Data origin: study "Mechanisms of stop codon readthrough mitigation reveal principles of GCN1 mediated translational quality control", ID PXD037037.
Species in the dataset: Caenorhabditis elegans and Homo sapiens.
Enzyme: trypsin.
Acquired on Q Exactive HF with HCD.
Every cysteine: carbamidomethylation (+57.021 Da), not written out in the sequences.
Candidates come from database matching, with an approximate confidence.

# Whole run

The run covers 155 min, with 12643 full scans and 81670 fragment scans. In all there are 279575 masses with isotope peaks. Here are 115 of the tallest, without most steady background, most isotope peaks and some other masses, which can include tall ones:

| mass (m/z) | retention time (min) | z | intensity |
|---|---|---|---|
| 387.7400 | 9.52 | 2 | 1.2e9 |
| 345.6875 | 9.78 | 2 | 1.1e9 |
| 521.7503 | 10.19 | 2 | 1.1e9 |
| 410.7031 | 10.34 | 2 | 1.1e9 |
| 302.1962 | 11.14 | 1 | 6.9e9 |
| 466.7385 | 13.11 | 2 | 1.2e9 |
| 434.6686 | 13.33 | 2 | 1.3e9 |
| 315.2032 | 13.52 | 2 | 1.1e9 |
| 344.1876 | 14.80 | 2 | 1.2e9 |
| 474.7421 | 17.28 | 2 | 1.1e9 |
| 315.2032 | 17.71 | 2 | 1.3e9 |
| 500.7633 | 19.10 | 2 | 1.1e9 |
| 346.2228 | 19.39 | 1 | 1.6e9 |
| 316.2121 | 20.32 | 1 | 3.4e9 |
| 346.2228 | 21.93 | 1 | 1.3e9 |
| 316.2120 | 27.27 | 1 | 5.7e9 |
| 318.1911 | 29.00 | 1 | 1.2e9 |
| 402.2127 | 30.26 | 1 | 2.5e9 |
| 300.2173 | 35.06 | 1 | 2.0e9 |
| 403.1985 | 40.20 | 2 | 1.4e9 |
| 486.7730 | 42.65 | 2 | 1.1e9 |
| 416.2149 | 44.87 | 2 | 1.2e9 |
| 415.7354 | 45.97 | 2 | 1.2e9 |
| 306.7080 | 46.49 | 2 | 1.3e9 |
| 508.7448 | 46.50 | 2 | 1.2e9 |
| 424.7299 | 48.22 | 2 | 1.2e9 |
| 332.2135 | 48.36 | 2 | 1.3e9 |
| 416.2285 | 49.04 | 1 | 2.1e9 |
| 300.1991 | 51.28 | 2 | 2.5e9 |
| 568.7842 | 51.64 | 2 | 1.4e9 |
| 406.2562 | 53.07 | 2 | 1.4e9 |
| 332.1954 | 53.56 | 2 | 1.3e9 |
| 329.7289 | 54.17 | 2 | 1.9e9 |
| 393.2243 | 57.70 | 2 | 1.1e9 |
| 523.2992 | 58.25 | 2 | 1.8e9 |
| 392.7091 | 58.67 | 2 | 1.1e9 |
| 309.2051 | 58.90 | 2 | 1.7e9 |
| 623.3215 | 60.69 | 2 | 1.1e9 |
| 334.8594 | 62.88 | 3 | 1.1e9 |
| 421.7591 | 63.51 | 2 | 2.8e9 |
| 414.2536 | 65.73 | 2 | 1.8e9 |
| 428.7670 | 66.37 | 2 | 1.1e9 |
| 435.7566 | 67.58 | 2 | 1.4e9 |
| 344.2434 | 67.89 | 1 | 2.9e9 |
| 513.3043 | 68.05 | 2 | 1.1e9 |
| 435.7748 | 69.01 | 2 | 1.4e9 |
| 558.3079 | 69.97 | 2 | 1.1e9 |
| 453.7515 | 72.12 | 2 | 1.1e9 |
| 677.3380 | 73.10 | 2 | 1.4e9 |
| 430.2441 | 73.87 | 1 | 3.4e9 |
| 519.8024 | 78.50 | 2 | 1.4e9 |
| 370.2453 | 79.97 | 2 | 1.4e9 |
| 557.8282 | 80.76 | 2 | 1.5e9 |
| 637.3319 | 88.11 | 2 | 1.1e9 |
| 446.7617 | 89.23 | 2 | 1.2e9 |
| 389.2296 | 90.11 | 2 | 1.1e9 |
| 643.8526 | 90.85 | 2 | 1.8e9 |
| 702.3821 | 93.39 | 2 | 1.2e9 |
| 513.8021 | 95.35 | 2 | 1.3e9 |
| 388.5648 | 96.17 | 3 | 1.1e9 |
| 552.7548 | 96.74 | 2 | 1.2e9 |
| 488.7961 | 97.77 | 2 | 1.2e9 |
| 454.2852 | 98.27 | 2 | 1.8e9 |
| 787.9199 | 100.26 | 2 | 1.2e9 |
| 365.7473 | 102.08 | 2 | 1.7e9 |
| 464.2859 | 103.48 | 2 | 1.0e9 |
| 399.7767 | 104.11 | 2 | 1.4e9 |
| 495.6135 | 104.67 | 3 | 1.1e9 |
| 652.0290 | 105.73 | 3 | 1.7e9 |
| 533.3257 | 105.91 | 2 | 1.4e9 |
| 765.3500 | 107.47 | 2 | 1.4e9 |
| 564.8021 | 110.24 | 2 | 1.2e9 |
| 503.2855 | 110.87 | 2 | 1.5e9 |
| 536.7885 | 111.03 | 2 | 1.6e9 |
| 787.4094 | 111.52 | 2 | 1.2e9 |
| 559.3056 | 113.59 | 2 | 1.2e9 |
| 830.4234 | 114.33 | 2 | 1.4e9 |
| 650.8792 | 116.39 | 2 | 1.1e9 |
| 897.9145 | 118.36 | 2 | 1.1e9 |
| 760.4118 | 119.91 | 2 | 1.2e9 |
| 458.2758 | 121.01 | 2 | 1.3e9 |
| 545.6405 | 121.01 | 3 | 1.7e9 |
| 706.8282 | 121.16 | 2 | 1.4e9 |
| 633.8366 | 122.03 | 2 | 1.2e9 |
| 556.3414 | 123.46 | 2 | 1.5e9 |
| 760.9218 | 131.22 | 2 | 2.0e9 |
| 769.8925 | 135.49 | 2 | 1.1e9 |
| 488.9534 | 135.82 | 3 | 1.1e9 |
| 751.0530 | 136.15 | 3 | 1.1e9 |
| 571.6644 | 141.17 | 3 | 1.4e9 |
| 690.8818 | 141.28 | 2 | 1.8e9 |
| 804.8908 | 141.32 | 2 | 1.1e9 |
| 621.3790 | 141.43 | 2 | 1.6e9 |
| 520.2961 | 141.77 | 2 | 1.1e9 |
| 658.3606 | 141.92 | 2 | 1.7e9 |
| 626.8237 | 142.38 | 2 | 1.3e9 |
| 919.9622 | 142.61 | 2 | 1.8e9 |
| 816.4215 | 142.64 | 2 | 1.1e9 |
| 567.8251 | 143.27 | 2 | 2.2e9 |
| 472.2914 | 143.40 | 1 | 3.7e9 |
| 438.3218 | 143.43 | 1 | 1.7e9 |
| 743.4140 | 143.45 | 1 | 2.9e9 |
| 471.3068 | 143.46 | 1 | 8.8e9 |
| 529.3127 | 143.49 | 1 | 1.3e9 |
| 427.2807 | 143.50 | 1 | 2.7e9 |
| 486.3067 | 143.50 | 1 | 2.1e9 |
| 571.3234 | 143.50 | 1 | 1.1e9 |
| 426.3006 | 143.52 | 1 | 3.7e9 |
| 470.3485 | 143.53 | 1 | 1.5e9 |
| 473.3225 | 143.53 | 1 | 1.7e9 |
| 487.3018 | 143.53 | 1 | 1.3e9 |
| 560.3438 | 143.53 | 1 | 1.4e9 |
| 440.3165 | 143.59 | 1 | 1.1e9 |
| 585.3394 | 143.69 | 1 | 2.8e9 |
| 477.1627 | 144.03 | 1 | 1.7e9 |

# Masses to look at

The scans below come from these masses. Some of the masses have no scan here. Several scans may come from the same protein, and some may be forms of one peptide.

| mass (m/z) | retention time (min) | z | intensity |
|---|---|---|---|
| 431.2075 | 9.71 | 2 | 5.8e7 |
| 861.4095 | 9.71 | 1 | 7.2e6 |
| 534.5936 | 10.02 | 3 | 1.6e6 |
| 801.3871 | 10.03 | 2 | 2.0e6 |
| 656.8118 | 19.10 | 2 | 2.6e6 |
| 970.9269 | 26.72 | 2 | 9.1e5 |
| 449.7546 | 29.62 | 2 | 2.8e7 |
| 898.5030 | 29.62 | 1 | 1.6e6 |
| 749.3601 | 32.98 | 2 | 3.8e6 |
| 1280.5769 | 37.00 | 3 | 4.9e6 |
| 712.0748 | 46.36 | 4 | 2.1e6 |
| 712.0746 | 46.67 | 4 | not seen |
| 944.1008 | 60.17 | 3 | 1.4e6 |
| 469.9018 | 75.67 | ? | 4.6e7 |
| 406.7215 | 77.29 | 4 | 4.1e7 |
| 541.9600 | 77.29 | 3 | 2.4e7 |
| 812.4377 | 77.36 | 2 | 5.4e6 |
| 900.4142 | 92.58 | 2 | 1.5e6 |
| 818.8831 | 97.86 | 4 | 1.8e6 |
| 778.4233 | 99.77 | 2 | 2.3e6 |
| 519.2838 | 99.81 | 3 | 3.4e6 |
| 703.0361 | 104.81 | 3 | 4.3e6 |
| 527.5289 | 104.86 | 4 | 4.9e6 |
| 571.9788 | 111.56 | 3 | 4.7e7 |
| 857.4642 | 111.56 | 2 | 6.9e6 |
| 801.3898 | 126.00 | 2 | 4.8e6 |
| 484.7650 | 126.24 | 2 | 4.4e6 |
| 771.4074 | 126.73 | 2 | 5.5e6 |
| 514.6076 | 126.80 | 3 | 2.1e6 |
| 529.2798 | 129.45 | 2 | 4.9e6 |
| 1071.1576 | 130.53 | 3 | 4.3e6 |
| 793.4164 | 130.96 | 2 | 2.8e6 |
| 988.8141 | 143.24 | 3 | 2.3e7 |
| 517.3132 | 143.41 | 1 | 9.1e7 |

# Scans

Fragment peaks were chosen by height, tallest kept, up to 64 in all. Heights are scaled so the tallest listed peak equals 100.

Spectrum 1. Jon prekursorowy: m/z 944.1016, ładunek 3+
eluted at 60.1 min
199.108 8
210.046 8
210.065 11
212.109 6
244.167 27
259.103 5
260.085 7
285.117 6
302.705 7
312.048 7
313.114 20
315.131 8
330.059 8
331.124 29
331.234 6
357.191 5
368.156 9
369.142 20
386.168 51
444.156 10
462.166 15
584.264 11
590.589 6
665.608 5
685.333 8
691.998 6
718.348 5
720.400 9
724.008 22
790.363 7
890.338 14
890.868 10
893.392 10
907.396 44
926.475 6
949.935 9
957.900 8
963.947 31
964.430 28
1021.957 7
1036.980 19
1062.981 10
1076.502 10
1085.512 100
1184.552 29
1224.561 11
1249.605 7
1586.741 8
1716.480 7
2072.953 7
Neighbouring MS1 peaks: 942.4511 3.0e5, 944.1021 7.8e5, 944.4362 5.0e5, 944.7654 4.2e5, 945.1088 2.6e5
What each peak is: 244.167 (y2 +PK) | 720.400 (y6) | 1224.561 (y11) | 1586.741 (y14 +PHQ) | 2072.953 (y19) | 1036.980 (y19++) | 1085.512 (y20++ +P) | 1184.552 (y22++ +PT) | 331.124 (b4) | 462.166 (b5 +M) | 1076.502 (y20-H2O++) | 313.114 (b4-H2O) | 444.156 (b5-H2O) | 199.108 (int(PT)) | 260.085 (int(GSD)) | 386.168 (int(SNSP)) | 584.264 (int(PPNSTS))
Top candidate: AGSDMPTPPNSTSPHQSESNSPEHLPK at M+1, very likely
From: La-related protein 1 (larp-1, D5MCN2)

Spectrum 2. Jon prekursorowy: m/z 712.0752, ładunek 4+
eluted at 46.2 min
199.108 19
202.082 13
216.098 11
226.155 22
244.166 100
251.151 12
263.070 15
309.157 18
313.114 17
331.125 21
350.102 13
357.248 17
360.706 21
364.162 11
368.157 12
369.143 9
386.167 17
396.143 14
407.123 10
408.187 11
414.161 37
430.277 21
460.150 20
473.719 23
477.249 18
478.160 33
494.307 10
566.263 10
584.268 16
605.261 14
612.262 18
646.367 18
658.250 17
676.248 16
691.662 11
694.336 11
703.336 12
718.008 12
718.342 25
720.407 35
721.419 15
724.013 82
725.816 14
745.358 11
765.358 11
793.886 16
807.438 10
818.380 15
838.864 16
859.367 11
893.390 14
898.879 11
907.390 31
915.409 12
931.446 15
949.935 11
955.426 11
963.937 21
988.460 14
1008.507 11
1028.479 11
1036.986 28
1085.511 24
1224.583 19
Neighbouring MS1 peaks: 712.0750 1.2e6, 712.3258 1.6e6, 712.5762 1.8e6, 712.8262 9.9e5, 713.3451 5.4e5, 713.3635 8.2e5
What each peak is: 244.166 (y2 +PK) | 357.248 (y3 +L) | 494.307 (y4 +H) | 720.407 (y6 +PE) | 360.706 (y6++) | 807.438 (y7 +S) | 1008.507 (y9 +SN) | 1224.583 (y11 +SE) | 745.358 (y13++ +HQ) | 793.886 (y14++ +P) | 931.446 (y17++ +STS) | 988.460 (y18++ +N) | 1036.986 (y19++ +P) | 691.662 (y19+++) | 1085.511 (y20++ +P) | 724.013 (y20+++) | 216.098 (b3 +AGS) | 331.125 (b4 +D) | 478.160 (b5 +M[Oxidation]) | 226.155 (y2-H2O) | 1028.479 (y19-NH3++) | 313.114 (b4-H2O) | 414.161 (b5-CH4SO) | 460.150 (b5-H2O) | 612.262 (b7-CH4SO) | 658.250 (b7-H2O) | 199.108 (int(PT)) | 202.082 (int(NS)) | 251.151 (int(HL)) | 263.070 (int(DM[Oxidation])) | 309.157 (int(PPN)) | 350.102 (int(SDM[Oxidation])) | 364.162 (int(PEH)) | 386.167 (int(SNSP)) | 407.123 (int(GSDM[Oxidation])) | 477.249 (int(PEHL)) | 584.268 (int(PPNSTS))
Top candidate: AGSDM[Oxidation]PTPPNSTSPHQSESNSPEHLPK, near certain
From: La-related protein 1 (larp-1, D5MCN2)

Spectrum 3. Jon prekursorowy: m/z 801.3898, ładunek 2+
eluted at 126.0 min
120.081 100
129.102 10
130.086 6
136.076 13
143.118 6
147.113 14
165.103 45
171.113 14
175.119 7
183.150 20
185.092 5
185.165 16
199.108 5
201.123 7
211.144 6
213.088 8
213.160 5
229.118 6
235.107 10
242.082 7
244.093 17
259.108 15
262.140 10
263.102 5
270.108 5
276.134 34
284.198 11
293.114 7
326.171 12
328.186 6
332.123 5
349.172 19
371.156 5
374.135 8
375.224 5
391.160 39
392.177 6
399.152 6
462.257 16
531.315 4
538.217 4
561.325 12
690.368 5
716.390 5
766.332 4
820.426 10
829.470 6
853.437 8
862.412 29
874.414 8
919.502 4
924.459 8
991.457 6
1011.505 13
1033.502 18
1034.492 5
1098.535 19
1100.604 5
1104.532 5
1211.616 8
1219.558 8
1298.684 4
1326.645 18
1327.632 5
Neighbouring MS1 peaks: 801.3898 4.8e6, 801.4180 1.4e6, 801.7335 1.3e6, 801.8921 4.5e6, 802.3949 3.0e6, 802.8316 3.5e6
What each peak is: 147.113 (y1 +K) | 262.140 (y2 +D) | 349.172 (y3 +S) | 462.257 (y4 +L) | 561.325 (y5 +V) | 690.368 (y6 +E) | 853.437 (y7 +Y) | 1011.505 (y9 +SA) | 1098.535 (y10 +S) | 1211.616 (y11 +L) | 1326.645 (y12 +D) | 276.134 (b2 +FQ) | 391.160 (b3 +D) | 129.102 (y1-H2O) | 130.086 (y1-NH3) | 259.108 (b2-NH3) | 374.135 (b3-NH3) | 185.165 (int(VL-CO)) | 201.123 (int(LS)) | 213.160 (int(VL)) | 229.118 (int(DL)) | 235.107 (int(AY)) | 244.093 (int(QD)) | 293.114 (int(YE)) | 120.081 (F immonium) | 136.076 (Y immonium)
Top candidate: FQDLSSAYEVLSDK, near certain
From: DnaJ homolog dnj-20 (dnj-20, Q8MPX3)
Apparently also in the isolation window: AVLVDLEPGTMDSVR, charge 2, m/z 801.42; its peaks: 171.113 (b2) | 175.119 (y1) | 284.198 (b3) | 862.412 (y8) | 991.457 (y9) | 1104.532 (y10) | 1219.558 (y11)

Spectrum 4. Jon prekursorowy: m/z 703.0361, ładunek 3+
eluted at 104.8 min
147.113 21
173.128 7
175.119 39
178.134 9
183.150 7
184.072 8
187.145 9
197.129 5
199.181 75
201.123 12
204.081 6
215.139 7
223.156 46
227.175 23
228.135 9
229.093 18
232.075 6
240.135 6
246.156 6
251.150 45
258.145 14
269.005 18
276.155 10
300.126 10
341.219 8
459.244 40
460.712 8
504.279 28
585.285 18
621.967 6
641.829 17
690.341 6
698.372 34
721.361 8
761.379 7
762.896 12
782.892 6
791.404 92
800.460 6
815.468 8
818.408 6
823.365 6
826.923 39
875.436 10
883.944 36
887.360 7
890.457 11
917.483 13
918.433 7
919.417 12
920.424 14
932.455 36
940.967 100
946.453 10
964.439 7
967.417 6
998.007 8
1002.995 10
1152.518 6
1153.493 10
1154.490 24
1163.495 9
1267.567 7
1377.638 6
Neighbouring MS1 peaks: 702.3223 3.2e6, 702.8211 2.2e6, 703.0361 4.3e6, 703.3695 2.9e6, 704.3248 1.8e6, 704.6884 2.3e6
What each peak is: 175.119 (y1 +R) | 504.279 (y4 +VTE) | 690.341 (y6 +AD) | 917.483 (y8 +AR) | 459.244 (y8++) | 585.285 (y10++ +HD) | 641.829 (y11++ +L) | 698.372 (y12++ +L) | 762.896 (y13++ +E) | 791.404 (y14++ +G) | 826.923 (y15++ +A) | 883.944 (y16++ +N) | 940.967 (y17++ +N) | 227.175 (b2 +LI) | 341.219 (b3 +N) | 782.892 (y14-NH3++) | 818.408 (y15-NH3++) | 875.436 (y16-NH3++) | 932.455 (y17-NH3++) | 199.181 (a2) | 173.128 (int(VT-CO)) | 201.123 (int(VT)) | 223.156 (int(LH-CO)) | 228.135 (int(IN)) | 229.093 (int(NN)) | 251.150 (int(LH))
Top candidate: LINNAGELLHDARADVTER, near certain
From: Thioredoxin domain-containing protein (C35B1.5, O45060)

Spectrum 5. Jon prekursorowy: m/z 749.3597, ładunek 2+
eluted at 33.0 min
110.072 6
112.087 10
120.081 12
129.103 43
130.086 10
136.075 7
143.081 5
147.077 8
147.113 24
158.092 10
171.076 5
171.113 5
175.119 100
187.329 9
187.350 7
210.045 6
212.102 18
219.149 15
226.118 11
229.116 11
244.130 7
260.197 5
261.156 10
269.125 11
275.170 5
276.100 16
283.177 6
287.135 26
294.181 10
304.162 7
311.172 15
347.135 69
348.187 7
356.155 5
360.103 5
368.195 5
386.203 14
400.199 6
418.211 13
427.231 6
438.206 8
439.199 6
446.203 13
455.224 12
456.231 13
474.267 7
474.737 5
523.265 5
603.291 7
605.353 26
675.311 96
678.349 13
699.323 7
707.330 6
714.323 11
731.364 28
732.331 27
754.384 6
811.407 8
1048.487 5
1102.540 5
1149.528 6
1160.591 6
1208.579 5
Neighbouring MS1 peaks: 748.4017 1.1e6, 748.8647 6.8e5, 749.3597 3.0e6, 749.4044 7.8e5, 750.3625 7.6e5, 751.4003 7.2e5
What each peak is: 147.113 (y1 +K) | 261.156 (y2 +N) | 348.187 (y3 +S) | 699.323 (y12++) | 1048.487 (b9) | 1149.528 (b10 +T) | 129.103 (y1-H2O) | 130.086 (y1-NH3) | 244.130 (y2-NH3) | 219.149 (a2) | 112.087 (R-NH3 immonium) | 120.081 (F immonium)
Top candidate: VFQGEREMATSNK at M+1, likely
From: Heat shock protein hsp-6 (hsp-6, P11141), if the peptide is right

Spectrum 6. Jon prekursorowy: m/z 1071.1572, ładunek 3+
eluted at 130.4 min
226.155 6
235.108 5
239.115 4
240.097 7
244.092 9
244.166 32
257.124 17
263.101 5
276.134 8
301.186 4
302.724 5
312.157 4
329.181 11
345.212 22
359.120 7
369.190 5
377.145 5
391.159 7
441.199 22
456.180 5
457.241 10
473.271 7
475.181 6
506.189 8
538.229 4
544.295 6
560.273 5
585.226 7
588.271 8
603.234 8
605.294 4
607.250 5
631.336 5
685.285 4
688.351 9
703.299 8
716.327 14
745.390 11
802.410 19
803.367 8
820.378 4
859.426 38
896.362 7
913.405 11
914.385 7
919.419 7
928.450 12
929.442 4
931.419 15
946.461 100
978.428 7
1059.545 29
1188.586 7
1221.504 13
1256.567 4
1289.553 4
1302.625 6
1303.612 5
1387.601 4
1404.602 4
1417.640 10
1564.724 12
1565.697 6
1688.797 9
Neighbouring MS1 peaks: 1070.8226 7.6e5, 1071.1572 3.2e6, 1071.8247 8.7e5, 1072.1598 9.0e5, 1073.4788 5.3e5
What each peak is: 244.166 (y2 +PK) | 345.212 (y3 +T) | 473.271 (y4 +Q) | 631.336 (y6 +SA) | 688.351 (y7 +G) | 745.390 (y8 +G) | 802.410 (y9 +G) | 859.426 (y10 +G) | 946.461 (y11 +S) | 1059.545 (y12 +I) | 1188.586 (y13 +E) | 1302.625 (y14 +N) | 1417.640 (y15 +D) | 1564.724 (y16 +F) | 329.181 (b3 +SLQ) | 457.241 (b4 +Q) | 803.367 (b8) | 931.419 (b9 +Q) | 1256.567 (b12 +PDL) | 226.155 (y2-H2O) | 928.450 (y11-H2O) | 929.442 (y11-NH3) | 312.157 (b3-NH3) | 913.405 (b9-H2O) | 914.385 (b9-NH3) | 301.186 (a3) | 235.108 (int(DF-CO)) | 244.092 (int(DQ)) | 257.124 (int(QQ)) | 263.101 (int(DF)) | 276.134 (int(FQ)) | 359.120 (int(DNE)) | 377.145 (int(FDN)) | 391.159 (int(DFQ)) | 441.199 (int(PDLD)) | 506.189 (int(FDNE)) | 538.229 (int(DFQF)) | 588.271 (int(PDLDF)) | 716.327 (int(PDLDFQ))
Top candidate: SLQQSGSDQPDLDFQFDNEISGGGGSAQTPK at M+1, near certain
From: La-related protein 1 (larp-1, D5MCN2)

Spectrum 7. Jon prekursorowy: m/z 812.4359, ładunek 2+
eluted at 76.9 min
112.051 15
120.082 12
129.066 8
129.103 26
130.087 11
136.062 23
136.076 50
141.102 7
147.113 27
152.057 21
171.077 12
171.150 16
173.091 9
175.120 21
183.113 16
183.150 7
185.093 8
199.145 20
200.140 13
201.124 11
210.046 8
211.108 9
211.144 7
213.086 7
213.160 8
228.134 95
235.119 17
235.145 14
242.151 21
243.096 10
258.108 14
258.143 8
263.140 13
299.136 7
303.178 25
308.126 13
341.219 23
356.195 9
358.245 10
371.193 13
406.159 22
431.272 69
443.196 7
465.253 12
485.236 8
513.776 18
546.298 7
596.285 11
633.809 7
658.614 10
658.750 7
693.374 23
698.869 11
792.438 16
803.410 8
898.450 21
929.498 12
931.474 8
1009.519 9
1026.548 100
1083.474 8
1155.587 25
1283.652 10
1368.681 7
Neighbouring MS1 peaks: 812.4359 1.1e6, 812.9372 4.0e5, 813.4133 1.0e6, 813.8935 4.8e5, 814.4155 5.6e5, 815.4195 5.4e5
What each peak is: 147.113 (y1 +K) | 431.272 (y3 +QR) | 546.298 (y4 +D) | 693.374 (y5 +F) | 792.438 (y6 +V) | 929.498 (y7 +H) | 465.253 (y7++) | 1026.548 (y8 +P) | 513.776 (y8++) | 1155.587 (y9 +E) | 1283.652 (y10 +Q) | 698.869 (y11++ +L) | 228.134 (b2 +LN) | 341.219 (b3 +L) | 129.103 (y1-H2O) | 130.087 (y1-NH3) | 1009.519 (y8-NH3) | 633.809 (y10-NH3++) | 211.108 (b2-NH3) | 200.140 (a2) | 235.119 (int(PH)) | 242.151 (int(LQ)) | 258.108 (int(QE)) | 356.195 (int(NLQ)) | 371.193 (int(LQE)) | 485.236 (int(NLQE)) | 596.285 (int(PHVFD)) | 120.082 (F immonium)
Top candidate: LNLQEPHVFDQRK, near certain
From: Cytochrome b-c1 complex subunit 7 (CELE_T02H6.11, Q9N5E4)

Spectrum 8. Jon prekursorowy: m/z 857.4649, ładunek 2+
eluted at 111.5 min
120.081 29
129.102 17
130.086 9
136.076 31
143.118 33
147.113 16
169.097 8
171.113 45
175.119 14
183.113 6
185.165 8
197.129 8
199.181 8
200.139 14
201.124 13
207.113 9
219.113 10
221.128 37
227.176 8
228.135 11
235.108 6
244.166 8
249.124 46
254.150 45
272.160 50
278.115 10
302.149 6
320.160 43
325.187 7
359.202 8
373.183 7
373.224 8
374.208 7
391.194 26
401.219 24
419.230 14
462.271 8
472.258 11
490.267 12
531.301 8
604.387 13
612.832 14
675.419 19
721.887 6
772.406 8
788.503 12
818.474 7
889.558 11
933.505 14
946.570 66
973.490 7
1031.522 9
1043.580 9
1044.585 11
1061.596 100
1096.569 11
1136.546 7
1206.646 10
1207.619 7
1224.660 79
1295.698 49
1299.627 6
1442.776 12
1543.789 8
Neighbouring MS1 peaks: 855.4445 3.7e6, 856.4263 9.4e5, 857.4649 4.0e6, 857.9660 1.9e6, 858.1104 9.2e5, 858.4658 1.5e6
What each peak is: 147.113 (y1 +K) | 604.387 (y5) | 675.419 (y6 +A) | 788.503 (y7 +I) | 889.558 (y8 +T) | 946.570 (y9 +G) | 1061.596 (y10 +N[Deamidated]) | 531.301 (y10++) | 1224.660 (y11 +Y) | 612.832 (y11++) | 1295.698 (y12 +A) | 1442.776 (y13 +F) | 721.887 (y13++) | 772.406 (y14++ +T) | 171.113 (b2 +AV) | 272.160 (b3 +T) | 419.230 (b4 +F) | 490.267 (b5 +A) | 129.102 (y1-H2O) | 130.086 (y1-NH3) | 1043.580 (y10-H2O) | 1206.646 (y11-H2O) | 1207.619 (y11-NH3) | 254.150 (b3-H2O) | 401.219 (b4-H2O) | 472.258 (b5-H2O) | 143.118 (a2) | 244.166 (a3) | 462.271 (a5) | 183.113 (int(VT-H2O)) | 201.124 (int(VT)) | 207.113 (int(AY-CO)) | 219.113 (int(FA)) | 221.128 (int(TF-CO)) | 235.108 (int(AY)) | 249.124 (int(TF)) | 302.149 (int(TFA-H2O)) | 320.160 (int(TFA)) | 120.081 (F immonium) | 136.076 (Y immonium) | 1044.585 (y10-H2O iso1)
Top candidate: AVTFAYN[Deamidated]GTIASTLRK, near certain
From: Cytochrome b-c1 complex subunit 7 (CELE_T02H6.11, Q9N5E4)

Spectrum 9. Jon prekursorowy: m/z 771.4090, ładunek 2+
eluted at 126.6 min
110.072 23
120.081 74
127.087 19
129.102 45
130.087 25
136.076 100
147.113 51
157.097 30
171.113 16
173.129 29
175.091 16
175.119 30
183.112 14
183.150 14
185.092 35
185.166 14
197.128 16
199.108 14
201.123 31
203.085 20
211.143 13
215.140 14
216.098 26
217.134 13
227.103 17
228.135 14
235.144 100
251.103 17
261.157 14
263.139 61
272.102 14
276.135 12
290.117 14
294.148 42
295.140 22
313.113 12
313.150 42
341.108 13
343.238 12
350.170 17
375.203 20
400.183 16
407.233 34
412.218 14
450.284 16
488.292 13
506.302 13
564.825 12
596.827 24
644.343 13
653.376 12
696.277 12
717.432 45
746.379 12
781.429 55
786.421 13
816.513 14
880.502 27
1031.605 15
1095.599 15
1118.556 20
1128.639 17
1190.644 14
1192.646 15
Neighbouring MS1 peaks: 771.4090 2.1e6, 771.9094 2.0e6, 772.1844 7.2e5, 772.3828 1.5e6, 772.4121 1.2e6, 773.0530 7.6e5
What each peak is: 147.113 (y1 +K) | 294.148 (y2 +M[Oxidation]) | 407.233 (y3 +L) | 506.302 (y4 +V) | 653.376 (y5 +F) | 781.429 (y7 +GA) | 880.502 (y8 +V) | 1095.599 (y10 +SQ) | 1192.646 (y11 +P) | 596.827 (y11++) | 263.139 (b2 +VY) | 350.170 (b3 +S) | 129.102 (y1-H2O) | 130.087 (y1-NH3) | 343.238 (y3-CH4SO) | 488.292 (y4-H2O) | 717.432 (y7-CH4SO) | 1128.639 (y11-CH4SO) | 564.825 (y11-CH4SO++) | 1118.556 (b11-NH3) | 235.144 (a2) | 157.097 (int(VG)) | 185.092 (int(SP)) | 216.098 (int(SQ)) | 228.135 (int(QV)) | 251.103 (int(YS)) | 276.135 (int(GAF)) | 295.140 (int(PSQ-H2O)) | 313.150 (int(PSQ)) | 375.203 (int(VGAF)) | 400.183 (int(SPSQ)) | 412.218 (int(PSQV)) | 120.081 (F immonium) | 136.076 (Y immonium)
Top candidate: VYSPSQVGAFVLM[Oxidation]K, near certain
From: Heat shock protein hsp-6 (hsp-6, P11141)

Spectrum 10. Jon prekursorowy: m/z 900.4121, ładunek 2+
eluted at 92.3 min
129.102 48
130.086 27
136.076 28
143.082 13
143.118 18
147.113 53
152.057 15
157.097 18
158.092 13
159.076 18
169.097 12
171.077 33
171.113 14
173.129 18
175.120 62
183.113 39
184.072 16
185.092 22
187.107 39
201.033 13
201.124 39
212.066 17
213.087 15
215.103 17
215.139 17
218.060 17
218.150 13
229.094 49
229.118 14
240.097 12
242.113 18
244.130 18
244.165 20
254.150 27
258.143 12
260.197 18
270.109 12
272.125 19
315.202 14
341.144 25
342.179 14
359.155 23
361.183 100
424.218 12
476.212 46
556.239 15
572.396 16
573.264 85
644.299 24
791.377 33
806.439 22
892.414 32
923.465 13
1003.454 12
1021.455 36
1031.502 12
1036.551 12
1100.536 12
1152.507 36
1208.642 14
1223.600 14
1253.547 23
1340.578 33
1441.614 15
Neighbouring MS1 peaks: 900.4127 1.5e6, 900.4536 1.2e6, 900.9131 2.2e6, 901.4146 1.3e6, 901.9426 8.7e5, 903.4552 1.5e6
What each peak is: 175.120 (y1 +R) | 361.183 (y3 +GE) | 476.212 (y4 +N[Deamidated]) | 573.264 (y5 +P) | 644.299 (y6 +A) | 791.377 (y7 +F) | 892.414 (y8 +T) | 1021.455 (y9 +E) | 1152.507 (y10 +M) | 1253.547 (y11 +T) | 1340.578 (y12 +S) | 1441.614 (y13 +T) | 201.124 (b2 +LS) | 158.092 (y1-NH3) | 556.239 (y5-NH3) | 1003.454 (y9-H2O) | 183.113 (b2-H2O) | 254.150 (b3-H2O) | 173.129 (a2) | 244.165 (a3) | 159.076 (int(SA)) | 169.097 (int(AP)) | 185.092 (int(PN[Deamidated]-CO)) | 213.087 (int(PN[Deamidated])) | 270.109 (int(PN[Deamidated]G)) | 341.144 (int(APN[Deamidated]G))
Top candidate: LSASTSTMETFAPN[Deamidated]GER, near certain
From: Germline survival defective-1 (gls-1, Q8I4M5)

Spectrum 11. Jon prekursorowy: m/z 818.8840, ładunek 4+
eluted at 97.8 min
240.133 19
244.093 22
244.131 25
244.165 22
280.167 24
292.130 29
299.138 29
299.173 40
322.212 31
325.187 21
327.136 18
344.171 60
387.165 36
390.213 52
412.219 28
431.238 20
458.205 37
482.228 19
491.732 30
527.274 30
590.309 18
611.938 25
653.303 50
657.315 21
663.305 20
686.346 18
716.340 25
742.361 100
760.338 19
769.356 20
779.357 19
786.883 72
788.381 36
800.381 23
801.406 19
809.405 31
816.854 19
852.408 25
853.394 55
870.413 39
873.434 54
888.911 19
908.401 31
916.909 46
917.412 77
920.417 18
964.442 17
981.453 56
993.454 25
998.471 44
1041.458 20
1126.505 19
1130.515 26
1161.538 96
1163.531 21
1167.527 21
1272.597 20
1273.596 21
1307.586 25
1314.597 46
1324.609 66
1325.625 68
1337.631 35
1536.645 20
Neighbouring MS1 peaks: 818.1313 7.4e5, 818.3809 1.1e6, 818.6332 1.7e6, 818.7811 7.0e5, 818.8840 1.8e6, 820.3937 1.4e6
What each peak is: 390.213 (y3 +GWK) | 527.274 (y4 +H) | 742.361 (y7 +GGT) | 870.413 (y8 +Q) | 998.471 (y9 +Q) | 1161.538 (y10 +Y) | 1324.609 (y11 +Y) | 920.417 (y17++) | 412.219 (b4) | 916.909 (b18++) | 852.408 (y8-H2O) | 853.394 (y8-NH3) | 981.453 (y9-NH3) | 1307.586 (y11-NH3) | 280.167 (b3-H2O) | 779.357 (b15-NH3++) | 908.401 (b18-NH3++) | 964.442 (b19-H2O++) | 325.187 (int(PIN)) | 917.412 (b18++ iso1)
Top candidate: SPINEMSSDRVVDSGSNGIYYQQGGTHGWK at M+3, very likely
From: La-related protein 1 (larp-1, D5MCN2)

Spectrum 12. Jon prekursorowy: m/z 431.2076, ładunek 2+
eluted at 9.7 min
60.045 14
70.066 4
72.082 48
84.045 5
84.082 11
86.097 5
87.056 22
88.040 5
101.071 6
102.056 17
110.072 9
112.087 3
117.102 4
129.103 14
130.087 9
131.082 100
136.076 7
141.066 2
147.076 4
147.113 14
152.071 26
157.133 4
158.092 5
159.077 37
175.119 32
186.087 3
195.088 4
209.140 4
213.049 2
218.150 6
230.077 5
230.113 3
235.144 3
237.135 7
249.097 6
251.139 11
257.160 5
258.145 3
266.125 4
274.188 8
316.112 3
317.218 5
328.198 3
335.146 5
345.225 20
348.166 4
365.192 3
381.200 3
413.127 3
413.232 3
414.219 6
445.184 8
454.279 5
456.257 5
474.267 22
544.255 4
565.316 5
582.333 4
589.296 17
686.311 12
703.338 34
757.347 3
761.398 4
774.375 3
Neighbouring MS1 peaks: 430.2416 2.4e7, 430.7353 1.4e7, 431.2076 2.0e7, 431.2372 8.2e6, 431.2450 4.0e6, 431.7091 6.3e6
What each peak is: 175.119 (y1 +R) | 274.188 (y2 +V) | 345.225 (y3 +A) | 474.267 (y4 +E) | 589.296 (y5 +D) | 703.338 (y6 +N) | 774.375 (y7 +A) | 159.077 (b2 +SA) | 158.092 (y1-NH3) | 257.160 (y2-NH3) | 328.198 (y3-NH3) | 456.257 (y4-H2O) | 686.311 (y6-NH3) | 757.347 (y7-NH3) | 141.066 (b2-H2O) | 60.045 (a1) | 131.082 (a2) | 186.087 (int(AN)) | 230.077 (int(ND)) | 316.112 (int(DEA)) | 72.082 (V immonium) | 84.045 (E-H2O immonium) | 87.056 (N immonium) | 88.040 (D immonium) | 102.056 (E immonium) | 112.087 (R-NH3 immonium)
Top candidate: SANDEAVR, near certain
From: La-related protein 1 (larp-1, D5MCN2)

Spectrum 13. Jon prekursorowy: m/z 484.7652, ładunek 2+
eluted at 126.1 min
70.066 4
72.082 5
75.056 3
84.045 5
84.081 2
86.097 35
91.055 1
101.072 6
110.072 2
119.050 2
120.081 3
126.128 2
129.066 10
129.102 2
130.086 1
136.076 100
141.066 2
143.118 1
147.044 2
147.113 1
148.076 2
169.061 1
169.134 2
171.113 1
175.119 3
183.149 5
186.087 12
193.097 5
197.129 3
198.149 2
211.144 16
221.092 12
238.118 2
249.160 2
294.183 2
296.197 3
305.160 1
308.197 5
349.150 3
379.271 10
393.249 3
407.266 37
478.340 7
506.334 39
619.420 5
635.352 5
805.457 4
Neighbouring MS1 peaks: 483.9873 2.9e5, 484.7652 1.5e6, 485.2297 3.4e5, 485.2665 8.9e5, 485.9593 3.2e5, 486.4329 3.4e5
What each peak is: 175.119 (y1 +R) | 635.352 (y5) | 805.457 (y7 +GI) | 221.092 (b2 +YG) | 305.160 (y2-NH3) | 193.097 (a2) | 143.118 (int(GI-CO)) | 171.113 (int(GI)) | 84.045 (E-H2O immonium) | 86.097 (L/I immonium) | 120.081 (F immonium) | 136.076 (Y immonium)
Top candidate: YGIEALFR, very likely
From: La-related protein 1 (larp-1, D5MCN2)

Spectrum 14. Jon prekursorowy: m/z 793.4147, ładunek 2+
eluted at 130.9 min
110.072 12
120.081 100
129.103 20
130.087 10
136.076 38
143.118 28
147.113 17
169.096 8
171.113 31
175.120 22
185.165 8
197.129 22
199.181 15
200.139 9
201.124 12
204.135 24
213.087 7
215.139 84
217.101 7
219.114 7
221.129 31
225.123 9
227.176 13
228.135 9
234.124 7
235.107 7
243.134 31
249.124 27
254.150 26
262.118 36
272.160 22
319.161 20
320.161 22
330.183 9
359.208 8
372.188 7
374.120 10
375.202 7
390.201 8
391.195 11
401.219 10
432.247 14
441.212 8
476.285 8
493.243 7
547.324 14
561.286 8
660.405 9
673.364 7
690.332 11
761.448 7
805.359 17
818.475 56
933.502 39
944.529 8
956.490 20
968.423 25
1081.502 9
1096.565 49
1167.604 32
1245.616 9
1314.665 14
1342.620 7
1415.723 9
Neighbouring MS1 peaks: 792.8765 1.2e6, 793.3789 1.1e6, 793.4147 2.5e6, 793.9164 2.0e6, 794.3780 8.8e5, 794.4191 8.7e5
Relative to scan 8, the neutral mass is about 128.10 Da lighter. Recurring here: that scan's b2 and b3. Moved by the same mass: scan 8's y5 to 476.285 (y4 here), y6 to 547.324 (y5 here), y7 to 660.405 (y6 here), y8 to 761.448 (y7 here), y9 to 818.475 (y8 here).
What each peak is: 175.120 (y1 +R) | 476.285 (y4 +STL) | 547.324 (y5 +A) | 660.405 (y6 +I) | 761.448 (y7 +T) | 818.475 (y8 +G) | 933.502 (y9 +N[Deamidated]) | 1096.565 (y10 +Y) | 1167.604 (y11 +A) | 1314.665 (y12 +F) | 1415.723 (y13 +T) | 171.113 (b2 +AV) | 272.160 (b3 +T) | 254.150 (b3-H2O) | 401.219 (b4-H2O) | 143.118 (a2) | 197.129 (int(TI-H2O)) | 201.124 (int(VT)) | 215.139 (int(TI)) | 219.114 (int(FA)) | 221.129 (int(TF-CO)) | 235.107 (int(AY)) | 249.124 (int(TF)) | 320.161 (int(TFA)) | 120.081 (F immonium) | 136.076 (Y immonium)
Top candidate: AVTFAYN[Deamidated]GTIASTLR, near certain
From: Cytochrome b-c1 complex subunit 7 (CELE_T02H6.11, Q9N5E4)

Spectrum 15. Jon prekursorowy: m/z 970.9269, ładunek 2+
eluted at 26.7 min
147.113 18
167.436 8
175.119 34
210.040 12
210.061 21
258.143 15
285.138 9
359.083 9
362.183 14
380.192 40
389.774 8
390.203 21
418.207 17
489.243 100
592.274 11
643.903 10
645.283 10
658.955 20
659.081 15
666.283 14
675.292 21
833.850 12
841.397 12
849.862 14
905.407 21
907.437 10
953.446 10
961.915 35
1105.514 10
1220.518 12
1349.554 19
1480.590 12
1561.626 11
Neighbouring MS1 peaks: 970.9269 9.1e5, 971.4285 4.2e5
What each peak is: 147.113 (y1 +K) | 390.203 (y3 +NE) | 1561.626 (y13) | 849.862 (y14++ +H) | 380.192 (b3 +ELH) | 592.274 (b5 +PD) | 1105.514 (b9) | 1220.518 (b10 +D) | 1349.554 (b11 +E) | 675.292 (b11++) | 1480.590 (b12 +M) | 258.143 (y2-H2O) | 362.183 (b3-H2O) | 666.283 (b11-H2O++) | 961.915 (prec-H2O++)
Top candidate: ELHPDRNQDDEMANEK, near certain
From: DnaJ homolog dnj-20 (dnj-20, Q8MPX3)

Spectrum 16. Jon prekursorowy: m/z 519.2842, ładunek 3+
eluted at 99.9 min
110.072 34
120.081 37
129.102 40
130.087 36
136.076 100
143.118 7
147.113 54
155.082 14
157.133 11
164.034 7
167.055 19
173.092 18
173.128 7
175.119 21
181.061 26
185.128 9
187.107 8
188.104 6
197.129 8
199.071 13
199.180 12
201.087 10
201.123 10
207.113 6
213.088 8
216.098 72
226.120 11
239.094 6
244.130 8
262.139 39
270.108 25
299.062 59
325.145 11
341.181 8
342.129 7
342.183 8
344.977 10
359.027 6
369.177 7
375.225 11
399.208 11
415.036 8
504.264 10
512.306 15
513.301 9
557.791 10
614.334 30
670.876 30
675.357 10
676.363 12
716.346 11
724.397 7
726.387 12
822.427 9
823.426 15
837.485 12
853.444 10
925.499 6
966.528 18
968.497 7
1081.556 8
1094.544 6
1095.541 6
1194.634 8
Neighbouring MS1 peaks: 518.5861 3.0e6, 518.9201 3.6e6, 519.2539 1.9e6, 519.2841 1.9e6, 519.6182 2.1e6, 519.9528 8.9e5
What each peak is: 147.113 (y1 +K) | 262.139 (y2 +D) | 375.225 (y3 +L) | 504.264 (y4 +E) | 716.346 (y6 +PD) | 557.791 (y9++ +ERI) | 614.334 (y10++ +L) | 670.876 (y11++ +I) | 216.098 (b2 +SQ) | 129.102 (y1-H2O) | 130.087 (y1-NH3) | 244.130 (y2-H2O) | 968.497 (y8-NH3) | 726.387 (y12-NH3++) | 199.071 (b2-NH3) | 188.104 (a2) | 342.129 (int(PDE))
Top candidate: SQILERIPDELDK, near certain
From: Germline survival defective-1 (gls-1, Q8I4M5)

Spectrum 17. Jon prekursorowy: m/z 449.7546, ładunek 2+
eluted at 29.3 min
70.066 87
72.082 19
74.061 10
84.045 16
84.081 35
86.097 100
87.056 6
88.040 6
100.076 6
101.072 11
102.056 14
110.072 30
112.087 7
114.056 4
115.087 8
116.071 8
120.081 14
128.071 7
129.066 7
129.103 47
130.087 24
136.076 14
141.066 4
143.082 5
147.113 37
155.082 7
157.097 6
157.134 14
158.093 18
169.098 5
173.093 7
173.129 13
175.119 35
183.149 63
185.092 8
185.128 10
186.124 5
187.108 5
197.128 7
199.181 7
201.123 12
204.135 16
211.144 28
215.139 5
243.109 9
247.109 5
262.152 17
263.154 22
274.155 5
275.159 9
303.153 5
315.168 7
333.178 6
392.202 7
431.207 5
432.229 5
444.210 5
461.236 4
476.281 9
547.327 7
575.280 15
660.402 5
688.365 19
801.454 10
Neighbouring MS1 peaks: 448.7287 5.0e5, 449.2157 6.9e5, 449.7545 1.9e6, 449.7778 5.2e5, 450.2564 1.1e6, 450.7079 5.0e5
What each peak is: 147.113 (y1 +K) | 204.135 (y2 +G) | 333.178 (y3 +E) | 461.236 (y4 +Q) | 575.280 (y5 +N) | 688.365 (y6 +I) | 801.454 (y7 +L) | 211.144 (b2 +PL) | 129.103 (y1-H2O) | 130.087 (y1-NH3) | 186.124 (y2-H2O) | 187.108 (y2-NH3) | 315.168 (y3-H2O) | 444.210 (y4-NH3) | 183.149 (a2) | 243.109 (int(NQ)) | 70.066 (P immonium) | 84.045 (E-H2O immonium) | 84.081 (K-NH3 immonium) | 86.097 (L/I immonium) | 87.056 (N immonium) | 101.072 (Q immonium) | 102.056 (E immonium)
Top candidate: PLINQEGK, near certain
From: Thioredoxin domain-containing protein (C35B1.5, O45060)

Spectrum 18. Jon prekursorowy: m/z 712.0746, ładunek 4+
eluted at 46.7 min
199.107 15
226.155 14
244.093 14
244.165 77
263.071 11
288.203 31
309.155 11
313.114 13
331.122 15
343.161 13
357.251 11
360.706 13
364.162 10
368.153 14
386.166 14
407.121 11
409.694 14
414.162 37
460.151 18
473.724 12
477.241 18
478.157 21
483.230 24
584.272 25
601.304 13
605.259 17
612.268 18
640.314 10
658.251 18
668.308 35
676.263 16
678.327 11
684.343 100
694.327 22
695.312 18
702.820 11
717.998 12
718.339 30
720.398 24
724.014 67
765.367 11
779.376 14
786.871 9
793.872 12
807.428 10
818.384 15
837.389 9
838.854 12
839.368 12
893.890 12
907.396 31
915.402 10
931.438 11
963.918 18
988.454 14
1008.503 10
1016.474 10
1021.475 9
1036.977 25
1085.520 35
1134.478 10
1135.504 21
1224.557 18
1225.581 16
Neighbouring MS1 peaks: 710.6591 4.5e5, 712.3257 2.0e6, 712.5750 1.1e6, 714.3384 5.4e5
Same precursor as scan 2 and at about the same time. Shared peaks include scan 2's y9, y11, y14++, y17++, y18++, y19++, y20++ and y20+++.
What each peak is: 244.165 (y2 +PK) | 357.251 (y3 +L) | 720.398 (y6 +PEH) | 360.706 (y6++) | 807.428 (y7 +S) | 1008.503 (y9 +SN) | 1224.557 (y11 +SE) | 793.872 (y14++ +PHQ) | 837.389 (y15++ +S) | 931.438 (y17++ +ST) | 988.454 (y18++ +N) | 1036.977 (y19++ +P) | 1085.520 (y20++ +P) | 724.014 (y20+++) | 331.122 (b4) | 478.157 (b5 +M[Oxidation]) | 676.263 (b7 +PT) | 226.155 (y2-H2O) | 668.308 (y12-NH3++) | 313.114 (b4-H2O) | 414.162 (b5-CH4SO) | 460.151 (b5-H2O) | 658.251 (b7-H2O) | 309.155 (int(PPN)) | 364.162 (int(PEH)) | 386.166 (int(SNSP)) | 407.121 (int(GSDM[Oxidation])) | 477.241 (int(PEHL))
Top candidate: AGSDM[Oxidation]PTPPNSTSPHQSESNSPEHLPK, near certain
From: La-related protein 1 (larp-1, D5MCN2)

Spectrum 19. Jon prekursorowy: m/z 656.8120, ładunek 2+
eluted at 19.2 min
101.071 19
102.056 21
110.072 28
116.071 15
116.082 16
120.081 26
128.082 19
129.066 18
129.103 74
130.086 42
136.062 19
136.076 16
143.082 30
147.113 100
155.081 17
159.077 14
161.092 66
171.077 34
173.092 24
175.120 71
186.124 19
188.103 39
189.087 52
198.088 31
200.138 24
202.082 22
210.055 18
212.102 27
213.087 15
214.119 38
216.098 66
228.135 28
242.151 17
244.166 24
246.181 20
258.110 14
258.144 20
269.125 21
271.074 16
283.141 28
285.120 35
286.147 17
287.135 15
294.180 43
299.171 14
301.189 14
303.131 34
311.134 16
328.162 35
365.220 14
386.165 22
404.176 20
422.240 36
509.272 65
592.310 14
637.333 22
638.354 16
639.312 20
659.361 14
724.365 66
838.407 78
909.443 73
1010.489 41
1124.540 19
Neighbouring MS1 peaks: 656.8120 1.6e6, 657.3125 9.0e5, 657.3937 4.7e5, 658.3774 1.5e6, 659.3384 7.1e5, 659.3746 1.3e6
What each peak is: 147.113 (y1 +K) | 294.180 (y2 +F) | 365.220 (y3 +A) | 422.240 (y4 +G) | 509.272 (y5 +S) | 637.333 (y6 +Q) | 724.365 (y7 +S) | 838.407 (y8 +N) | 909.443 (y9 +A) | 1010.489 (y10 +T) | 1124.540 (y11 +N) | 189.087 (b2 +TS) | 303.131 (b3 +N) | 404.176 (b4 +T) | 129.103 (y1-H2O) | 130.086 (y1-NH3) | 171.077 (b2-H2O) | 285.120 (b3-H2O) | 386.165 (b4-H2O) | 161.092 (a2) | 129.066 (int(GA)) | 155.081 (int(TA-H2O)) | 173.092 (int(TA)) | 188.103 (int(NT-CO)) | 198.088 (int(NT-H2O)) | 202.082 (int(SN)) | 216.098 (int(NT)) | 269.125 (int(NTA-H2O)) | 287.135 (int(NTA)) | 101.071 (Q immonium) | 120.081 (F immonium)
Top candidate: TSNTANSQSGAFK, near certain
From: Germline survival defective-1 (gls-1, Q8I4M5)

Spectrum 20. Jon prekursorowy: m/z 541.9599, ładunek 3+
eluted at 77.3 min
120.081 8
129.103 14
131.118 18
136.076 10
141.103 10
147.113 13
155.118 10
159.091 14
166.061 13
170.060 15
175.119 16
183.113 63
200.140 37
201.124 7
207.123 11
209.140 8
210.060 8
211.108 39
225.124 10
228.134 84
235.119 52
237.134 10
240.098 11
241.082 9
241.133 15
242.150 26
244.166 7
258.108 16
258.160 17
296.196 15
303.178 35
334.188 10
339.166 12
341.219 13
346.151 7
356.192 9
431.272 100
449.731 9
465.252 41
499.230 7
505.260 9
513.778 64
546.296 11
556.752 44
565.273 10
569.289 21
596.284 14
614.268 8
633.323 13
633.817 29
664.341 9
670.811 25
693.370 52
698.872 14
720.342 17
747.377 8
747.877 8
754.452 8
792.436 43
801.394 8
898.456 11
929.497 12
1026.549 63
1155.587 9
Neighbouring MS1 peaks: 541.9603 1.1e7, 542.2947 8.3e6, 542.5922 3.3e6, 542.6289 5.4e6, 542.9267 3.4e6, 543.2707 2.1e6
Same neutral mass as scan 7, at another charge and at about the same time. Recurring here: scan 7's y5, y6, y7, y7++, y8, y8++, y9 and y11++.
What each peak is: 147.113 (y1 +K) | 431.272 (y3 +QR) | 546.296 (y4 +D) | 693.370 (y5 +F) | 792.436 (y6 +V) | 929.497 (y7 +H) | 465.252 (y7++) | 1026.549 (y8 +P) | 513.778 (y8++) | 1155.587 (y9 +E) | 698.872 (y11++ +LQ) | 228.134 (b2 +LN) | 341.219 (b3 +L) | 129.103 (y1-H2O) | 505.260 (y8-NH3++) | 569.289 (y9-H2O++) | 633.323 (y10-H2O++) | 633.817 (y10-NH3++) | 747.377 (y12-NH3++) | 211.108 (b2-NH3) | 200.140 (a2) | 207.123 (int(PH-CO)) | 209.140 (int(HV-CO)) | 235.119 (int(PH)) | 237.134 (int(HV)) | 240.098 (int(QE-H2O)) | 242.150 (int(LQ)) | 258.108 (int(QE)) | 334.188 (int(PHV)) | 356.192 (int(NLQ)) | 499.230 (int(HVFD)) | 596.284 (int(PHVFD)) | 120.081 (F immonium) | 747.877 (y12-NH3++ iso1)
Top candidate: LNLQEPHVFDQRK, near certain
From: Cytochrome b-c1 complex subunit 7 (CELE_T02H6.11, Q9N5E4)

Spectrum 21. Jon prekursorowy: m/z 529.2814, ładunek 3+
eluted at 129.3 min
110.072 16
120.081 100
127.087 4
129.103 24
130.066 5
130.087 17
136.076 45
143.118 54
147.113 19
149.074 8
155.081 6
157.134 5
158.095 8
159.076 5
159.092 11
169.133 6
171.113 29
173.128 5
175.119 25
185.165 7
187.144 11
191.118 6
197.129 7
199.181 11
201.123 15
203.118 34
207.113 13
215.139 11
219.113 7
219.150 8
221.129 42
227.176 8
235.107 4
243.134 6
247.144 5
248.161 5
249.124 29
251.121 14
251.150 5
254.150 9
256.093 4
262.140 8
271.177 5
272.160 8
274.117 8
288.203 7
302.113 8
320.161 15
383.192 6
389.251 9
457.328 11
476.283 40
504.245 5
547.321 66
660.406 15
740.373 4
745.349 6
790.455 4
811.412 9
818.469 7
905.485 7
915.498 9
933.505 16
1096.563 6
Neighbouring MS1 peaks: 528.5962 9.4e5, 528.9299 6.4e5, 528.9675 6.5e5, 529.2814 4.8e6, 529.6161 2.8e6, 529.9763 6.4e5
Same neutral mass as scan 14, in a different charge state, but 2 min earlier. The peaks in common include scan 14's b3, y1, y4, y5, y6, y8, y9 and y10.
What each peak is: 175.119 (y1 +R) | 288.203 (y2 +L) | 389.251 (y3 +T) | 476.283 (y4 +S) | 547.321 (y5 +A) | 660.406 (y6 +I) | 818.469 (y8 +GT) | 933.505 (y9 +N[Deamidated]) | 1096.563 (y10 +Y) | 171.113 (b2 +AV) | 272.160 (b3 +T) | 158.095 (y1-NH3) | 271.177 (y2-NH3) | 915.498 (y9-H2O) | 254.150 (b3-H2O) | 143.118 (a2) | 159.076 (int(GT)) | 173.128 (int(VT-CO)) | 187.144 (int(TI-CO)) | 191.118 (int(FA-CO)) | 197.129 (int(TI-H2O)) | 201.123 (int(VT)) | 207.113 (int(AY-CO)) | 215.139 (int(TI)) | 219.113 (int(FA)) | 221.129 (int(TF-CO)) | 235.107 (int(AY)) | 249.124 (int(TF)) | 320.161 (int(TFA)) | 120.081 (F immonium) | 136.076 (Y immonium)
Top candidate: AVTFAYN[Deamidated]GTIASTLR, near certain
From: Cytochrome b-c1 complex subunit 7 (CELE_T02H6.11, Q9N5E4)

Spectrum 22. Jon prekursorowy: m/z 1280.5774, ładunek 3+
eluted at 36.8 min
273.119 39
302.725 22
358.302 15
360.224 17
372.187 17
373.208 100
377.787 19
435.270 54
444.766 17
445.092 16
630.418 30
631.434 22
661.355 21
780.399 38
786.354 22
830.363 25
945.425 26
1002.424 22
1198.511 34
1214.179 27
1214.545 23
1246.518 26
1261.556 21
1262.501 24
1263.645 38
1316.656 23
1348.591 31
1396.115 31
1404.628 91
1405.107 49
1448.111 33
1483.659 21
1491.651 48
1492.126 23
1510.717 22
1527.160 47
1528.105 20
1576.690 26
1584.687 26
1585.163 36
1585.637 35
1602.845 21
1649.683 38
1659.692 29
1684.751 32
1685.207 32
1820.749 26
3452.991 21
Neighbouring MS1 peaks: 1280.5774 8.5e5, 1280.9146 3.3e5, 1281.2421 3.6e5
What each peak is: 373.208 (y3 +PEK) | 945.425 (y8) | 1261.556 (y11 +STQ) | 1348.591 (y12 +S) | 1659.692 (y15 +SSH) | 830.363 (y15++) | 1002.424 (y18++ +TQD) | 1404.628 (y25++) | 1491.651 (y27++ +SS) | 1527.160 (y28++ +A) | 1584.687 (y29++ +D) | 1684.751 (y31++ +AE) | 1820.749 (y34++ +SGQ) | 1214.179 (y34+++) | 786.354 (b8) | 1396.115 (y25-NH3++) | 1198.511 (b13-NH3) | 273.119 (int(SGQ)) | 372.187 (int(VSGQ))
Top candidate: VVSGQAEDASSPSQQVQHTQDSSHSSTQNENSQPEK at M+1, very likely
From: La-related protein 1 (larp-1, D5MCN2)

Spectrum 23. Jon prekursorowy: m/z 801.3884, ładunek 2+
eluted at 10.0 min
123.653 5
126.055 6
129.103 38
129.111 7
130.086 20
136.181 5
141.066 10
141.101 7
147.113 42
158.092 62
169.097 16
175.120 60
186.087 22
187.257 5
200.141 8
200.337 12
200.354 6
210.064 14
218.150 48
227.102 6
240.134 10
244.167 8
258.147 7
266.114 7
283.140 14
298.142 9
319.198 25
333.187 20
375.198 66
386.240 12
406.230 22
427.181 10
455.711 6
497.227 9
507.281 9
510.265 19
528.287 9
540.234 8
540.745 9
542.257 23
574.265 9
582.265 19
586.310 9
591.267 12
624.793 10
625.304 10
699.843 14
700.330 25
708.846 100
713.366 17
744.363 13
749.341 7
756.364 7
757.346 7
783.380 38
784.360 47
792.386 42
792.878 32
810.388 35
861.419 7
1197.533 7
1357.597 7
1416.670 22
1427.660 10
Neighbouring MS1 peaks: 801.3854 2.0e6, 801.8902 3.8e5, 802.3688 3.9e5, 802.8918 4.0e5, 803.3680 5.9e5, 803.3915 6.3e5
What each peak is: 147.113 (y1 +K) | 218.150 (y2 +A) | 319.198 (y3 +T) | 406.230 (y4 +S) | 507.281 (y5 +T) | 792.386 (y8 +GNN) | 624.793 (y12++) | 1416.670 (y14 +PA) | 708.846 (y14++) | 744.363 (y15++ +A) | 186.087 (b2 +NA) | 283.140 (b3 +P) | 810.388 (b8) | 129.103 (y1-H2O) | 130.086 (y1-NH3) | 200.141 (y2-H2O) | 699.843 (y14-H2O++) | 700.330 (y14-NH3++) | 266.114 (b3-NH3) | 158.092 (a2) | 792.878 (prec-NH3++) | 141.101 (int(AP-CO)) | 169.097 (int(AP)) | 240.134 (int(APA)) | 625.304 (int(PAANRN[Deamidated]))
Top candidate: NAPAANRN[Deamidated]GNNTSTAK, near certain
From: La-related protein 1 (larp-1, D5MCN2)

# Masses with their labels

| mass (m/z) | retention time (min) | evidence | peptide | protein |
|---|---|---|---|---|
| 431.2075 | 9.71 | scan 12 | SANDEAVR | larp-1 |
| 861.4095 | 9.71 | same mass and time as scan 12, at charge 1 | SANDEAVR | larp-1 |
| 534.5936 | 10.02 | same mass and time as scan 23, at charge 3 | NAPAANRN[Deamidated]GNNTSTAK | larp-1 |
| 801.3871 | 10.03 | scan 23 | NAPAANRN[Deamidated]GNNTSTAK | larp-1 |
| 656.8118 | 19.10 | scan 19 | TSNTANSQSGAFK | gls-1 |
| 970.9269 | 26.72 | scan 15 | ELHPDRNQDDEMANEK | dnj-20 |
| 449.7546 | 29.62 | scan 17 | PLINQEGK | C35B1.5 |
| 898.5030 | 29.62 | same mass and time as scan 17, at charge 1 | PLINQEGK | C35B1.5 |
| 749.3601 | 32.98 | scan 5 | VFQGEREMATSNK at M+1 (uncertain) | hsp-6, if the peptide is right |
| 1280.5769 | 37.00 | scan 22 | VVSGQAEDASSPSQQVQHTQDSSHSSTQNENSQPEK at M+1 | larp-1 |
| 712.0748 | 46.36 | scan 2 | AGSDM[Oxidation]PTPPNSTSPHQSESNSPEHLPK | larp-1 |
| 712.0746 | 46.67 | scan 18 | AGSDM[Oxidation]PTPPNSTSPHQSESNSPEHLPK | larp-1 |
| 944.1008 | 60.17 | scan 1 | AGSDMPTPPNSTSPHQSESNSPEHLPK at M+1 | larp-1 |
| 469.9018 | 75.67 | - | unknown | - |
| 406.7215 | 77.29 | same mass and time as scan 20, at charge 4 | LNLQEPHVFDQRK | Cytochrome b-c1 complex subunit 7 (Q9N5E4) |
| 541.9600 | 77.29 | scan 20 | LNLQEPHVFDQRK | Cytochrome b-c1 complex subunit 7 (Q9N5E4) |
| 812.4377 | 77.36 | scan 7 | LNLQEPHVFDQRK | Cytochrome b-c1 complex subunit 7 (Q9N5E4) |
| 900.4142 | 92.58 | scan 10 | LSASTSTMETFAPN[Deamidated]GER | gls-1 |
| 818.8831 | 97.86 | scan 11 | SPINEMSSDRVVDSGSNGIYYQQGGTHGWK at M+3 | larp-1 |
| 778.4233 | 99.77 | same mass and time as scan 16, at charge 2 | SQILERIPDELDK | gls-1 |
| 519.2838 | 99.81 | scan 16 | SQILERIPDELDK | gls-1 |
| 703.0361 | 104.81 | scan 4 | LINNAGELLHDARADVTER | C35B1.5 |
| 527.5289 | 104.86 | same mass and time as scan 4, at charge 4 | LINNAGELLHDARADVTER | C35B1.5 |
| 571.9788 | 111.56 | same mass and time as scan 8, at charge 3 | AVTFAYN[Deamidated]GTIASTLRK | Cytochrome b-c1 complex subunit 7 (Q9N5E4) |
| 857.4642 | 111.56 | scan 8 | AVTFAYN[Deamidated]GTIASTLRK | Cytochrome b-c1 complex subunit 7 (Q9N5E4) |
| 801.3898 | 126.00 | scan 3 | FQDLSSAYEVLSDK | dnj-20 |
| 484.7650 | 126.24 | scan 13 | YGIEALFR | larp-1 |
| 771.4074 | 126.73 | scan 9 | VYSPSQVGAFVLM[Oxidation]K | hsp-6 |
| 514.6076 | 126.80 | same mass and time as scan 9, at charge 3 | VYSPSQVGAFVLM[Oxidation]K | hsp-6 |
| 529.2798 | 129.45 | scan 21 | AVTFAYN[Deamidated]GTIASTLR | Cytochrome b-c1 complex subunit 7 (Q9N5E4) |
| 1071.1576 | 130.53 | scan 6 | SLQQSGSDQPDLDFQFDNEISGGGGSAQTPK at M+1 | larp-1 |
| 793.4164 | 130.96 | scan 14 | AVTFAYN[Deamidated]GTIASTLR | Cytochrome b-c1 complex subunit 7 (Q9N5E4) |
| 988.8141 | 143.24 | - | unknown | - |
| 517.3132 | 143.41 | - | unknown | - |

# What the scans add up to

- Scans 1, 2, 6, 11, 12, 13, 18, 22 and 23: 7 peptides of La-related protein 1 (larp-1, D5MCN2). These scans cover residues 13-48, 291-298, 323-352, 359-385, 397-412, 747-777 and 1065-1072 of its 1150 residues.
- Scans 3 and 15: 2 peptides of DnaJ homolog dnj-20 (dnj-20, Q8MPX3). These scans cover residues 50-79 of its 355 residues.
- Scans 4 and 17: 2 peptides of Thioredoxin domain-containing protein (C35B1.5, O45060). These scans cover residues 9-16 and 114-132 of its 151 residues.
- Scans 7, 8, 14, 20 and 21: 3 peptides of Cytochrome b-c1 complex subunit 7 (CELE_T02H6.11, Q9N5E4). These scans cover residues 9-24 and 58-70 of its 130 residues.
- Scans 10, 16 and 19: 3 peptides of Germline survival defective-1 (gls-1, Q8I4M5). These scans cover residues 163-175, 594-606 and 790-806 of its 1052 residues.